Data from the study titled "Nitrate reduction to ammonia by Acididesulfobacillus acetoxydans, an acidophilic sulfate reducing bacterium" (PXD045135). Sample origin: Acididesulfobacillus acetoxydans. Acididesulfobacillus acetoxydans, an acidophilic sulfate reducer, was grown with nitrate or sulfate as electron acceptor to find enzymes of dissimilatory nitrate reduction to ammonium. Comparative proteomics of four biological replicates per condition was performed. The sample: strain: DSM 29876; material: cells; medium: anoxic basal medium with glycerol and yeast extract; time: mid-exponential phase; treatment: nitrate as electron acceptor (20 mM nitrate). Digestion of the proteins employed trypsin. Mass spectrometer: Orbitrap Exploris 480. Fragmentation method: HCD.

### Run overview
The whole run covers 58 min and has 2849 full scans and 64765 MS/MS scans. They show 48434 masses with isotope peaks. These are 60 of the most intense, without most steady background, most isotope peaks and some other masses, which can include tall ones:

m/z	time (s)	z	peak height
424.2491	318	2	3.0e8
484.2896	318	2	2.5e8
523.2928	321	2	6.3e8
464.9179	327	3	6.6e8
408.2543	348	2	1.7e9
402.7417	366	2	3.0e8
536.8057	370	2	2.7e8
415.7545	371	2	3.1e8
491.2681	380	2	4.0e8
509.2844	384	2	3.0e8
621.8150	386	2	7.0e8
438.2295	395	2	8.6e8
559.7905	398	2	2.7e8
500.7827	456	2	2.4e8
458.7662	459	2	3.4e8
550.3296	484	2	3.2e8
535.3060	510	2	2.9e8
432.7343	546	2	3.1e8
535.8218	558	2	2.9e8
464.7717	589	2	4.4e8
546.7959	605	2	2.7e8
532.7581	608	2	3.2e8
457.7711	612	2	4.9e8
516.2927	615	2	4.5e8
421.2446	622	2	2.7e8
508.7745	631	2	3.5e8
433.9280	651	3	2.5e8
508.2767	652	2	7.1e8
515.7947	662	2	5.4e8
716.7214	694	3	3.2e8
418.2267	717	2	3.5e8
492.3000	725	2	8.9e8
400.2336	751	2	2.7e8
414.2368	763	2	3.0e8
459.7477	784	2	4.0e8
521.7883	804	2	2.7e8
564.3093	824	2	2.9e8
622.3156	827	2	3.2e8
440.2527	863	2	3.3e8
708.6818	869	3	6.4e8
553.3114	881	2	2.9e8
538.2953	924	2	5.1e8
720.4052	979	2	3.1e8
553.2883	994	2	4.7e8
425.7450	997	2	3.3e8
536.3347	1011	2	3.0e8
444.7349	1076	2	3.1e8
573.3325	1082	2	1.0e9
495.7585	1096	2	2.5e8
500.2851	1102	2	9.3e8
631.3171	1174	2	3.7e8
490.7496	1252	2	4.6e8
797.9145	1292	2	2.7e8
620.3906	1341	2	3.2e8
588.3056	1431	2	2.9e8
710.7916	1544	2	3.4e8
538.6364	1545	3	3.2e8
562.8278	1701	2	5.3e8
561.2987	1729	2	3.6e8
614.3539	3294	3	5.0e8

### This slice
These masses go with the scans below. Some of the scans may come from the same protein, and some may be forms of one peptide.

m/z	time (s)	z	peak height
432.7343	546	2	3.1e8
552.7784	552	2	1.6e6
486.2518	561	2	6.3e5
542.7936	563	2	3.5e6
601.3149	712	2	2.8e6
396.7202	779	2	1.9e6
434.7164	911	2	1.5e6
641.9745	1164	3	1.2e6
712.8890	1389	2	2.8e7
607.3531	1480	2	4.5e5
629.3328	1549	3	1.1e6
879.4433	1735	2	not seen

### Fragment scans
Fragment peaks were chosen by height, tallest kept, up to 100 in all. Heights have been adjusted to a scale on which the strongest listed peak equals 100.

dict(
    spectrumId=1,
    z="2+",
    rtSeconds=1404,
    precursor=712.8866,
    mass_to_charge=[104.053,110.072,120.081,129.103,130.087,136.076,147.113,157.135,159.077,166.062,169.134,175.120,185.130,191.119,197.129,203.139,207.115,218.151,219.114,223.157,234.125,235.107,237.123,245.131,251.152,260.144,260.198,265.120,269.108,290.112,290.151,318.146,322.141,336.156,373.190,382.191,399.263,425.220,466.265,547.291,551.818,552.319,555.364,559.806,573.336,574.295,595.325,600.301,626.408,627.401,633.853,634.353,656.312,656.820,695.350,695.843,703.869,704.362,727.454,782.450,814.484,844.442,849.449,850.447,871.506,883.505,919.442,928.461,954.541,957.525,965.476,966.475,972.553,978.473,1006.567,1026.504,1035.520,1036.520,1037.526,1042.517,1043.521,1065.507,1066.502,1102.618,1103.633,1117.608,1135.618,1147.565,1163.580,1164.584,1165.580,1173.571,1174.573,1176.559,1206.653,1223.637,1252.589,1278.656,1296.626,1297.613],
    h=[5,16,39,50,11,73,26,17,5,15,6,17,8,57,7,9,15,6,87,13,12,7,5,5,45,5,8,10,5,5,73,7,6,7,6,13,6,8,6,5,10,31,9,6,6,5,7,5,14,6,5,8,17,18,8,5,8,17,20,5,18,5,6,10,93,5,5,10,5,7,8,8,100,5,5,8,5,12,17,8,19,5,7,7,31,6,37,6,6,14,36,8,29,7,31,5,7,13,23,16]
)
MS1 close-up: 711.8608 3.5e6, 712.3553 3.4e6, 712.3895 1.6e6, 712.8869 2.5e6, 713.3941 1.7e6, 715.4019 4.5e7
Assigned peaks: 203.139 -> y2 +LA | 399.263 -> y4 +PV | 555.364 -> y5 +R | 626.408 -> y6 +A | 727.454 -> y7 +T | 814.484 -> y8 +S | 871.506 -> y9 +G | 972.553 -> y10 +T | 1135.618 -> y11 +Y | 1206.653 -> y12 +A | 219.114 -> b2 +AF | 290.151 -> b3 +A | 1026.504 -> b10 | 185.130 -> y2-H2O | 954.541 -> y10-H2O | 1117.608 -> y11-H2O | 595.325 -> y12-NH3++ | 191.119 -> a2 | 159.077 -> internal-TG | 169.134 -> internal-PV-CO | 197.129 -> internal-PV | 207.115 -> internal-AY-CO | 235.107 -> internal-AY | 237.123 -> internal-YT-CO | 265.120 -> internal-YT | 318.146 -> internal-AYT-H2O | 322.141 -> internal-YTG | 336.156 -> internal-AYT | 120.081 -> imm. F | 136.076 -> imm. Y
Best candidate: AFAYTGSTARPVLA, probability 99%
Protein: Electron transfer flavoprotein subunit alpha (DEACI_0460, A0A8S0WVS4)

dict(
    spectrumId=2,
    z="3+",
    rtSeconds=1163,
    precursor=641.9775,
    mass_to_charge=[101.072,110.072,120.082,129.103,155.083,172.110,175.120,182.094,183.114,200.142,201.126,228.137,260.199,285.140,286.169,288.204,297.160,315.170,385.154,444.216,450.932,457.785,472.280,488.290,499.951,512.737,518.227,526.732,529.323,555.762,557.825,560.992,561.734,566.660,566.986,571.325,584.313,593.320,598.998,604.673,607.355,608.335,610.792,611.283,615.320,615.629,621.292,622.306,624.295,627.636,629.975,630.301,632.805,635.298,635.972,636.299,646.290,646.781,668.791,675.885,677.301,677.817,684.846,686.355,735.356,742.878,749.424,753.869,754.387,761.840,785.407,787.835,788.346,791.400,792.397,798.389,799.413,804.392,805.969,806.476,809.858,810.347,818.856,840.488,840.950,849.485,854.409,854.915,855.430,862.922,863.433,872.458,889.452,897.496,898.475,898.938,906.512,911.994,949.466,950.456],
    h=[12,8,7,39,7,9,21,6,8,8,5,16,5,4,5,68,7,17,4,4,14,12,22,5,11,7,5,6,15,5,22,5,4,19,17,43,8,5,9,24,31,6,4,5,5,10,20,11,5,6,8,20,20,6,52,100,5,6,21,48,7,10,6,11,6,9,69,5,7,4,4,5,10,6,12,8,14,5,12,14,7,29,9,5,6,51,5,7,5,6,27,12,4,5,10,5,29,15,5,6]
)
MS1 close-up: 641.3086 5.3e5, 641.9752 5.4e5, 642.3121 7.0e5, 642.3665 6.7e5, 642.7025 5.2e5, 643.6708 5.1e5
Assigned peaks: 175.120 -> y1 +R | 288.204 -> y2 +L | 571.325 -> y5 +PAD | 286.169 -> y5++ | 686.355 -> y6 +D | 785.407 -> y7 +V | 872.458 -> y8 +S | 798.389 -> y14++ | 862.922 -> y15++ +E | 526.732 -> b9++ | 677.301 -> b12++ +SVD | 818.856 -> b15++ +PAD | 855.430 -> y8-NH3 | 854.409 -> y15-NH3++ | 182.094 -> b2-H2O | 518.227 -> b9-NH3++ | 561.734 -> b10-NH3++ | 610.792 -> b11-H2O++ | 611.283 -> b11-NH3++ | 668.791 -> b12-NH3++ | 809.858 -> b15-H2O++ | 810.347 -> b15-NH3++ | 101.072 -> a1 | 172.110 -> a2 | 635.972 -> prec-H2O+++ | 636.299 -> prec-NH3+++ | 854.915 -> y15-NH3++ isotope
Best candidate: QAEVEKETVSVDPADLR + a potassium ion in place of a proton (+37.956 Da) (site open), probability 90%
Protein: Electron transfer flavoprotein subunit alpha (DEACI_0460, A0A8S0WVS4)

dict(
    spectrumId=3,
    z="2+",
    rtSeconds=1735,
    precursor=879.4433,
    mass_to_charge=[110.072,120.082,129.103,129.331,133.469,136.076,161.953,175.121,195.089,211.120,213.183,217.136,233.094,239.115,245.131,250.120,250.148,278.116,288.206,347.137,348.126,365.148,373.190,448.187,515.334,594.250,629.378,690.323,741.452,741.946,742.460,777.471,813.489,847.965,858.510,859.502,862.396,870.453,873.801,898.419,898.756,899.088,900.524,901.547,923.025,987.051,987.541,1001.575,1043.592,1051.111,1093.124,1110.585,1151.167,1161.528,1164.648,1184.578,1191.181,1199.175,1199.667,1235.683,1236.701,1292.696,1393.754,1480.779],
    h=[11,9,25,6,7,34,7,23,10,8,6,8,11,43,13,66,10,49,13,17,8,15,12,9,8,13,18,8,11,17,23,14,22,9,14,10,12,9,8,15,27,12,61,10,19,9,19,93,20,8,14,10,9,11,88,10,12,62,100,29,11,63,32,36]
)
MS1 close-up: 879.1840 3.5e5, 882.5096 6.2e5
Assigned peaks: 175.121 -> y1 +R | 288.206 -> y2 +I | 515.334 -> y4 +QV | 629.378 -> y5 +N | 742.460 -> y6 +L | 813.489 -> y7 +A | 900.524 -> y8 +S | 1001.575 -> y9 +T | 1164.648 -> y10 +Y | 1235.683 -> y11 +A | 1292.696 -> y12 +G | 1393.754 -> y13 +T | 1480.779 -> y14 +S | 278.116 -> b2 +NY | 365.148 -> b3 +S | 594.250 -> b6 +TGA | 347.137 -> b3-H2O | 348.126 -> b3-NH3 | 448.187 -> b4-H2O | 250.120 -> a2 | 870.453 -> prec-H2O++ | 136.076 -> imm. Y
Best candidate: NYSTGAYTSALNQVIR, probability 90%
Protein: Electron transfer flavoprotein subunit alpha (DEACI_0460, A0A8S0WVS4)

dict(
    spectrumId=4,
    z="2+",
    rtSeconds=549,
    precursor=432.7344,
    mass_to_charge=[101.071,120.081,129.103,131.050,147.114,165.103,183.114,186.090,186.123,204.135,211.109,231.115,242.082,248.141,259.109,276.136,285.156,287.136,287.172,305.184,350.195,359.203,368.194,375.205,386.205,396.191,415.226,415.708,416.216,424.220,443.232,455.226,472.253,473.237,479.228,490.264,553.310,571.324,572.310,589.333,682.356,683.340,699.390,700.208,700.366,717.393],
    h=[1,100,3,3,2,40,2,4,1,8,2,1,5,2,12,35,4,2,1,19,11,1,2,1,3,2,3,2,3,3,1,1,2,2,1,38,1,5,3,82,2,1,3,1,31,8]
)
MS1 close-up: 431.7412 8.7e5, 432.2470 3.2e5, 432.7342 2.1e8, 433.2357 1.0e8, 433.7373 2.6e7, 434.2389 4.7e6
Assigned peaks: 147.114 -> y1 +K | 204.135 -> y2 +G | 305.184 -> y3 +T | 490.264 -> y5 +GQ | 589.333 -> y6 +V | 717.393 -> y7 +Q | 359.203 -> y7++ | 276.136 -> b2 +FQ | 375.205 -> b3 +V | 129.103 -> y1-H2O | 186.123 -> y2-H2O | 287.172 -> y3-H2O | 416.216 -> y4-NH3 | 472.253 -> y5-H2O | 473.237 -> y5-NH3 | 571.324 -> y6-H2O | 572.310 -> y6-NH3 | 700.366 -> y7-NH3 | 350.195 -> y7-H2O++ | 259.109 -> b2-NH3 | 248.141 -> a2 | 424.220 -> prec-NH3++ | 186.090 -> internal-GQ | 285.156 -> internal-QVG | 287.136 -> internal-GQT | 386.205 -> internal-VGQT | 101.071 -> imm. Q | 120.081 -> imm. F
Best candidate: FQVGQTGK, probability 99%
Protein: Electron transfer flavoprotein subunit alpha (DEACI_0460, A0A8S0WVS4)

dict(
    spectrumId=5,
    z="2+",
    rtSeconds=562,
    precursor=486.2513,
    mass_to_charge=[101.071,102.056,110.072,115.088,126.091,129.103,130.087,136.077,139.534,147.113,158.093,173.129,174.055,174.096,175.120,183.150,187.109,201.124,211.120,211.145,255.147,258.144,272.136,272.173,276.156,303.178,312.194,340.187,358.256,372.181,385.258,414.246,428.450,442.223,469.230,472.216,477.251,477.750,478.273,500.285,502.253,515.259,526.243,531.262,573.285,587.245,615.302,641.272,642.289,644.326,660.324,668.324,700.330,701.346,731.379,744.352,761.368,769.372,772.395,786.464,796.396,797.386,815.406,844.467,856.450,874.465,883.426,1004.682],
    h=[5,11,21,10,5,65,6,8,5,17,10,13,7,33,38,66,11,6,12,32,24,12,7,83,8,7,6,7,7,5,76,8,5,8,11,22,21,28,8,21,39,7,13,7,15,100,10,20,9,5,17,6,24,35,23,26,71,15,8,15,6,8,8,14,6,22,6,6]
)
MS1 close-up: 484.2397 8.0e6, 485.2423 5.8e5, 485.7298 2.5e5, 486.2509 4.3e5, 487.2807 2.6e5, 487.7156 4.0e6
Assigned peaks: 175.120 -> y1 +R | 272.173 -> y2 +P | 385.258 -> y3 +L | 500.285 -> y4 +D | 744.352 -> y6 +ED | 472.216 -> b4 | 587.245 -> b5 +D | 700.330 -> b6 +L | 797.386 -> b7 +P | 158.093 -> y1-NH3 | 255.147 -> y2-NH3 | 883.426 -> y7-NH3 | 442.223 -> y7-NH3++ | 211.120 -> b2-NH3 | 102.056 -> imm. E
Best candidate: AREDDLPR, probability 99%
Protein: Gcn5-related N-acetyltransferase (GNAT) domain protein (DEACI_1838, A0A8S0Y2U0)

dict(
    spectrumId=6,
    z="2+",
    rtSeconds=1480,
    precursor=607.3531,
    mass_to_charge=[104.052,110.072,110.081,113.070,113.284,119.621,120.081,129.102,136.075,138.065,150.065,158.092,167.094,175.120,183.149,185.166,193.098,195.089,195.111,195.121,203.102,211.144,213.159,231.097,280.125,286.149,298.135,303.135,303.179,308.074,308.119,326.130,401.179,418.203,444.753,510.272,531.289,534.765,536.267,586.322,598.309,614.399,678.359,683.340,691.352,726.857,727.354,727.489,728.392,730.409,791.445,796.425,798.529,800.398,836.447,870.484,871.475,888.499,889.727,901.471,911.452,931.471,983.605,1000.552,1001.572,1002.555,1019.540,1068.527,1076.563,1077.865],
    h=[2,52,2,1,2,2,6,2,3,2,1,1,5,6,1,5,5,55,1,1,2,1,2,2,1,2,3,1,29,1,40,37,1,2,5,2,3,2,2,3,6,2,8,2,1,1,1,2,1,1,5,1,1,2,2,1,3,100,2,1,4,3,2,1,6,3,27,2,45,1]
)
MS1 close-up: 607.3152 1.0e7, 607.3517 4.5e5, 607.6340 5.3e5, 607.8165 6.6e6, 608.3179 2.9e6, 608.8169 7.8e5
Assigned peaks: 175.120 -> y1 +R | 614.399 -> y5 | 727.489 -> y6 +L | 798.529 -> y7 +A | 983.605 -> y9 +AN | 231.097 -> b2 +TE | 158.092 -> y1-NH3 | 203.102 -> a2
Best candidate: TEANALQVIVR, probability 90%
Protein: Gcn5-related N-acetyltransferase (GNAT) domain protein (DEACI_1838, A0A8S0Y2U0)
Probably co-isolated: HGMPLFLDGAR [z=2] - 195.089 -> b2 | 303.179 -> y3 | 326.130 -> b3 | 531.289 -> y5 | 536.267 -> b5 | 678.359 -> y6 | 683.340 -> b6 | 791.445 -> y7 | 796.425 -> b7 | 888.499 -> y8 | 911.452 -> b8 | 1019.540 -> y9 | 1076.563 -> y10

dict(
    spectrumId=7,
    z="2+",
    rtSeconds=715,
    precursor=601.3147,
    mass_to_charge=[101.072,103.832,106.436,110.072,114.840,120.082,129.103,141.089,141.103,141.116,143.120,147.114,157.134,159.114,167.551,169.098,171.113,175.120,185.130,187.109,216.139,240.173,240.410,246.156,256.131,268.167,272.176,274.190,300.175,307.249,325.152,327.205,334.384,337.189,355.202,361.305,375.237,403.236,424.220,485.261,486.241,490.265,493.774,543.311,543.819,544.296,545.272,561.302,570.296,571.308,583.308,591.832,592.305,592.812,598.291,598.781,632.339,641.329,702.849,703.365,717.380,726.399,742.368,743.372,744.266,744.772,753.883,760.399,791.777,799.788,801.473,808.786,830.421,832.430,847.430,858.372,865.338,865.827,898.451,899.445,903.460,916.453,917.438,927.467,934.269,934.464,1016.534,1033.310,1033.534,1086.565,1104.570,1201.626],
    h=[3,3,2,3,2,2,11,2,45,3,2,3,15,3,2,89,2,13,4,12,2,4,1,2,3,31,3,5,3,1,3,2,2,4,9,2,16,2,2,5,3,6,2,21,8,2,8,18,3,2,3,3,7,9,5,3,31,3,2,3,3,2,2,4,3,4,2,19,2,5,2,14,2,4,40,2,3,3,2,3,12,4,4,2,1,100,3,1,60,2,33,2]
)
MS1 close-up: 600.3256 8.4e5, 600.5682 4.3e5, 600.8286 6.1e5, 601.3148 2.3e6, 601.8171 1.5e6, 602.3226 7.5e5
Assigned peaks: 175.120 -> y1 +R | 375.237 -> y3 +SL | 490.265 -> y4 +D | 561.302 -> y5 +A | 632.339 -> y6 +A | 760.399 -> y7 +Q | 847.430 -> y8 +S | 424.220 -> y8++ | 934.464 -> y9 +S | 1033.534 -> y10 +V | 1104.570 -> y11 +A | 169.098 -> b2 +PA | 268.167 -> b3 +V | 355.202 -> b4 +S | 570.296 -> b6 +SQ | 641.329 -> b7 +A | 743.372 -> y7-NH3 | 916.453 -> y9-H2O | 917.438 -> y9-NH3 | 1086.565 -> y11-H2O | 337.189 -> b4-H2O | 141.103 -> a2 | 240.173 -> a3 | 327.205 -> a4 | 592.305 -> prec-H2O++ | 1201.626 -> prec | 143.120 -> internal-AV-CO | 159.114 -> internal-VS-CO | 171.113 -> internal-AV | 187.109 -> internal-VS | 101.072 -> imm. Q
Best candidate: PAVSSQAADSLR, probability 99%
Protein: serine-type D-Ala-D-Ala carboxypeptidase (DEACI_0967, A0A8S0X6H8)

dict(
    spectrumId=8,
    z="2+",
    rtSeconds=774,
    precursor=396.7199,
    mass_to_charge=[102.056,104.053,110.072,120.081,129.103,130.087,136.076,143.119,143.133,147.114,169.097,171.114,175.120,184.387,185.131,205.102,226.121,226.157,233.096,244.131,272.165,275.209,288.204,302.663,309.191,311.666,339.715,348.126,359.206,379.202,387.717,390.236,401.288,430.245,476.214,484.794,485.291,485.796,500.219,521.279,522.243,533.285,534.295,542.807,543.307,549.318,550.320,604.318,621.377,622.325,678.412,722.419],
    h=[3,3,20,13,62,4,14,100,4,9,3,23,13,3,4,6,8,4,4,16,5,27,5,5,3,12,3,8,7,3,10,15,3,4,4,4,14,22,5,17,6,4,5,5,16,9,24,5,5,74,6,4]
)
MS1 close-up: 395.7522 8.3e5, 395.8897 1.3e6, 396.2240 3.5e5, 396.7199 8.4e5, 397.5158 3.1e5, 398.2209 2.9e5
Assigned peaks: 147.114 -> y1 +K | 521.279 -> y5 | 622.325 -> y6 +T | 311.666 -> y6++ | 171.114 -> b2 +GL | 272.165 -> b3 +T | 476.214 -> b5 +M(ox)G | 129.103 -> y1-H2O | 130.087 -> y1-NH3 | 604.318 -> y6-H2O | 302.663 -> y6-H2O++ | 359.206 -> y7-H2O++ | 143.119 -> a2 | 387.717 -> prec-H2O++ | 104.053 -> imm. M
Best candidate: GLTM(ox)GAVK, probability 45%; alternatively none of these, probability 55%
Protein: Binding-protein-dependent transport system inner membrane component (DEACI_1564, A0A8S0WXE8), if the peptide is right

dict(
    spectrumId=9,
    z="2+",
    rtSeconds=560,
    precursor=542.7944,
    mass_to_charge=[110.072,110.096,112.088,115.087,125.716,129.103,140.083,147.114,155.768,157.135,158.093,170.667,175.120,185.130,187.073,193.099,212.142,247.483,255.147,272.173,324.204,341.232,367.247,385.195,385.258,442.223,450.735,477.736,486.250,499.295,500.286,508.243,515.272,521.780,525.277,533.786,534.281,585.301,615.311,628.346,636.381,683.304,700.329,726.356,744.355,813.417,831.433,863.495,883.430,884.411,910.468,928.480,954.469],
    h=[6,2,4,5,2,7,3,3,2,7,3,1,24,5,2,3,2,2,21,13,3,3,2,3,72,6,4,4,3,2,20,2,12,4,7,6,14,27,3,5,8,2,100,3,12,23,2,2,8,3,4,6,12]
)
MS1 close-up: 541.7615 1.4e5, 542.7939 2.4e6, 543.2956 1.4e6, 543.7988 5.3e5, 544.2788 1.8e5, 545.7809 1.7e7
Relative to scan 5, the neutral mass is about 113.09 Da heavier. The peaks in common include scan 5's y1, y2, y3, y4 and y6. Moved by the same mass: that scan's b4 to 585.301 (b5 here), b5 to 700.329 (b6 here), b6 to 813.417 (b7 here), b7 to 910.468 (b8 here).
Assigned peaks: 175.120 -> y1 +R | 272.173 -> y2 +P | 385.258 -> y3 +L | 500.286 -> y4 +D | 615.311 -> y5 +D | 744.355 -> y6 +E | 450.735 -> y7++ +R | 486.250 -> y8++ +A | 185.130 -> b2 +LA | 341.232 -> b3 +R | 585.301 -> b5 +ED | 700.329 -> b6 +D | 813.417 -> b7 +L | 910.468 -> b8 +P | 158.093 -> y1-NH3 | 255.147 -> y2-NH3 | 367.247 -> y3-H2O | 883.430 -> y7-NH3 | 442.223 -> y7-NH3++ | 954.469 -> y8-NH3 | 477.736 -> y8-NH3++ | 324.204 -> b3-NH3 | 683.304 -> b6-NH3 | 157.135 -> a2 | 533.786 -> prec-H2O++ | 534.281 -> prec-NH3++ | 112.088 -> imm. R-NH3
Best candidate: LAREDDLPR, probability 99%
Protein: Gcn5-related N-acetyltransferase (GNAT) domain protein (DEACI_1838, A0A8S0Y2U0)

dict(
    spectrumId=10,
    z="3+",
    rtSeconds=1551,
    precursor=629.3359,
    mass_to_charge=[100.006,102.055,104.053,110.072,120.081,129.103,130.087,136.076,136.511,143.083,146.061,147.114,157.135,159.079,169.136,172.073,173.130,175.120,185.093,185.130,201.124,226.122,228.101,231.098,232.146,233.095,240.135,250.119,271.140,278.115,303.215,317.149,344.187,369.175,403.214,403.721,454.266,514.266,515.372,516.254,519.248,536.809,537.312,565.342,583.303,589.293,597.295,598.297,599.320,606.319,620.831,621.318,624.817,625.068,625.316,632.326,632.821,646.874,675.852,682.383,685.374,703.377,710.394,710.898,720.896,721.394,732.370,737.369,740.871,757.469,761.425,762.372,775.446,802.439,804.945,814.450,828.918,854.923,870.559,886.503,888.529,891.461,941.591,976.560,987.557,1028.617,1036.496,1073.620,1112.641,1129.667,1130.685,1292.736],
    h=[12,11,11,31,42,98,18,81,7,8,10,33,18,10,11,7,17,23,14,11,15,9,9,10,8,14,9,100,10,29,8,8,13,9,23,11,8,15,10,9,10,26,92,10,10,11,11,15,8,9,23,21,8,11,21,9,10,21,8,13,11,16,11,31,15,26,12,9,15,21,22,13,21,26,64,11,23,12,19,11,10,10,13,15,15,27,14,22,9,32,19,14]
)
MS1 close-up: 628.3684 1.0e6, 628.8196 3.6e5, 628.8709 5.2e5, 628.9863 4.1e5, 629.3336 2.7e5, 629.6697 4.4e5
Relative to scan 3, the neutral mass is about 128.11 Da heavier. Shared peaks include scan 3's b2. Shifted by that mass: scan 3's y6 to 870.559 (y7 here), y7 to 941.591 (y8 here), y8 to 1028.617 (y9 here), y9 to 1129.667 (y10 here), y10 to 1292.736 (y11 here).
Assigned peaks: 147.114 -> y1 +K | 303.215 -> y2 +R | 515.372 -> y4 +VI | 757.469 -> y6 +NQ | 870.559 -> y7 +L | 941.591 -> y8 +A | 1028.617 -> y9 +S | 1129.667 -> y10 +T | 565.342 -> y10++ | 1292.736 -> y11 +Y | 646.874 -> y11++ | 682.383 -> y12++ +A | 710.898 -> y13++ +G | 761.425 -> y14++ +T | 804.945 -> y15++ +S | 278.115 -> b2 +NY | 129.103 -> y1-H2O | 130.087 -> y1-NH3 | 1112.641 -> y10-NH3 | 250.119 -> a2 | 317.149 -> internal-STGA | 136.076 -> imm. Y
Best candidate: NYSTGAYTSALNQVIRK, probability 99%
Protein: Electron transfer flavoprotein subunit alpha (DEACI_0460, A0A8S0WVS4)

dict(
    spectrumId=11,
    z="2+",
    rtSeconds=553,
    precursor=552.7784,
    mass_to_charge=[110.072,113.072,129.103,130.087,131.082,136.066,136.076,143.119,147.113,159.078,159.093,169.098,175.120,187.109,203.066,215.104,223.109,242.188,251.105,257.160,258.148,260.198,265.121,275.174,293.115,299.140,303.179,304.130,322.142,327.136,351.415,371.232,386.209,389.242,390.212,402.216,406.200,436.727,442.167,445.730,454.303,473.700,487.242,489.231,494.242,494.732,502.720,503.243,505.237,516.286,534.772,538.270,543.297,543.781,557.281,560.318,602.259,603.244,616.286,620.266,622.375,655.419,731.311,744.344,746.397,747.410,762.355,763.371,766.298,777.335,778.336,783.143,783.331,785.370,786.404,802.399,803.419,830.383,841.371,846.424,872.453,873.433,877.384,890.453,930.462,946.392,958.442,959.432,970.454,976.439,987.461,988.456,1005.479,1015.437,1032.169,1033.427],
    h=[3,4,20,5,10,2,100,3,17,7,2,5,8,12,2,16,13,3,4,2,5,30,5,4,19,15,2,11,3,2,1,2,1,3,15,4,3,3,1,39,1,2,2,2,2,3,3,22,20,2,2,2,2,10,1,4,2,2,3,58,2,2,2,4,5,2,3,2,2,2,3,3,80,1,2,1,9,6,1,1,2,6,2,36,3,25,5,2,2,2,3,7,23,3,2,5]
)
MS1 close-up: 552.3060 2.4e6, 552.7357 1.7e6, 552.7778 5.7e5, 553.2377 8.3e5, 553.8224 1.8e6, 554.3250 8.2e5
Assigned peaks: 147.113 -> y1 +K | 275.174 -> y2 +Q | 560.318 -> y4 +RE | 746.397 -> y5 +W | 803.419 -> y6 +G | 402.216 -> y6++ | 890.453 -> y7 +S | 445.730 -> y7++ | 1005.479 -> y8 +D | 503.243 -> y8++ | 215.104 -> b2 +VD | 830.383 -> b7 | 958.442 -> b8 +Q | 129.103 -> y1-H2O | 130.087 -> y1-NH3 | 257.160 -> y2-H2O | 258.148 -> y2-NH3 | 386.209 -> y3-H2O | 873.433 -> y7-NH3 | 436.727 -> y7-H2O++ | 987.461 -> y8-H2O | 988.456 -> y8-NH3 | 494.242 -> y8-H2O++ | 494.732 -> y8-NH3++ | 187.109 -> a2 | 487.242 -> internal-SGWR | 159.093 -> imm. W
Best candidate: VDSGWREQK, probability 99%
Protein: Electron transfer flavoprotein subunit alpha (DEACI_0460, A0A8S0WVS4)

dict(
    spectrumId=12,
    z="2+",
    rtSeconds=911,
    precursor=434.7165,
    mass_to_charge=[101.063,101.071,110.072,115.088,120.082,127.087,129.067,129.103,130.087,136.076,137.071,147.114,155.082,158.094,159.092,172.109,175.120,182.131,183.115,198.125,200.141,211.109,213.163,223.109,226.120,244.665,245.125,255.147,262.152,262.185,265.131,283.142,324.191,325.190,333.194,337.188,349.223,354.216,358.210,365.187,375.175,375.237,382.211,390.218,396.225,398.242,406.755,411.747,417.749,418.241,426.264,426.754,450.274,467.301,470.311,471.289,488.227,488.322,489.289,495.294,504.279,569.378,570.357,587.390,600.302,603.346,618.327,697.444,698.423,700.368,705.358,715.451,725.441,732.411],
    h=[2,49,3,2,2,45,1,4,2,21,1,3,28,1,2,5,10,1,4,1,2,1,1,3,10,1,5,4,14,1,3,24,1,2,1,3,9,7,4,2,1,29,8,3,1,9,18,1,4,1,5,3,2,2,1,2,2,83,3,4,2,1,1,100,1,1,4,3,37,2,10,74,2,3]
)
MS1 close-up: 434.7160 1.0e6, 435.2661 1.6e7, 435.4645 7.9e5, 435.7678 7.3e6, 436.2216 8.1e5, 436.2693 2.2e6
Assigned peaks: 147.114 -> y1 +K | 333.194 -> y2 +W | 390.218 -> y3 +G | 489.289 -> y4 +V | 618.327 -> y5 +E | 705.358 -> y6 +S | 129.103 -> y1-H2O | 130.087 -> y1-NH3 | 223.109 -> a2 | 136.076 -> imm. Y | 159.092 -> imm. W
Best candidate: YSEVGWK, probability 90%
Protein: Gcn5-related N-acetyltransferase (GNAT) domain protein (DEACI_1838, A0A8S0Y2U0)
Probably co-isolated: GPQVLLSR [z=2] - 155.082 -> b2 | 175.120 -> y1 | 262.152 -> y2 | 283.142 -> b3 | 375.237 -> y3 | 382.211 -> b4 | 488.322 -> y4 | 495.294 -> b5 | 587.390 -> y5 | 715.451 -> y6

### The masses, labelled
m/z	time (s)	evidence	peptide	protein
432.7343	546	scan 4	FQVGQTGK	Electron transfer flavoprotein subunit alpha (A0A8S0WVS4)
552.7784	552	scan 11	VDSGWREQK	Electron transfer flavoprotein subunit alpha (A0A8S0WVS4)
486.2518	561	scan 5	AREDDLPR	Gcn5-related N-acetyltransferase (GNAT) domain protein (A0A8S0Y2U0)
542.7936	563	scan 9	LAREDDLPR	Gcn5-related N-acetyltransferase (GNAT) domain protein (A0A8S0Y2U0)
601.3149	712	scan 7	PAVSSQAADSLR	serine-type D-Ala-D-Ala carboxypeptidase (A0A8S0X6H8)
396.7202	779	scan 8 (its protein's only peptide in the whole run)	GLTM(ox)GAVK (only a guess)	Binding-protein-dependent transport system inner membrane component (A0A8S0WXE8), if the peptide is right (rests on one peptide)
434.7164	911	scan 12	YSEVGWK	Gcn5-related N-acetyltransferase (GNAT) domain protein (A0A8S0Y2U0)
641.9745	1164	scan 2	QAEVEKETVSVDPADLR with a potassium ion in place of a proton (+37.956 Da); the site is not settled	Electron transfer flavoprotein subunit alpha (A0A8S0WVS4)
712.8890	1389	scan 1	AFAYTGSTARPVLA	Electron transfer flavoprotein subunit alpha (A0A8S0WVS4)
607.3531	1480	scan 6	TEANALQVIVR	Gcn5-related N-acetyltransferase (GNAT) domain protein (A0A8S0Y2U0)
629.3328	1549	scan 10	NYSTGAYTSALNQVIRK	Electron transfer flavoprotein subunit alpha (A0A8S0WVS4)
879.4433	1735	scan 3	NYSTGAYTSALNQVIR	Electron transfer flavoprotein subunit alpha (A0A8S0WVS4)

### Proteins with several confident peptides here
- Scans 1, 2, 3, 4, 10 and 11: 6 peptides of Electron transfer flavoprotein subunit alpha (DEACI_0460, A0A8S0WVS4). These scans cover residues 72-88, 143-156, 173-189 and 245-261 of its 329 residues.
- Scans 5, 6, 9 and 12: 4 peptides of Gcn5-related N-acetyltransferase (GNAT) domain protein (DEACI_1838, A0A8S0Y2U0). These scans cover residues 5-24 and 153-159 of its 177 residues.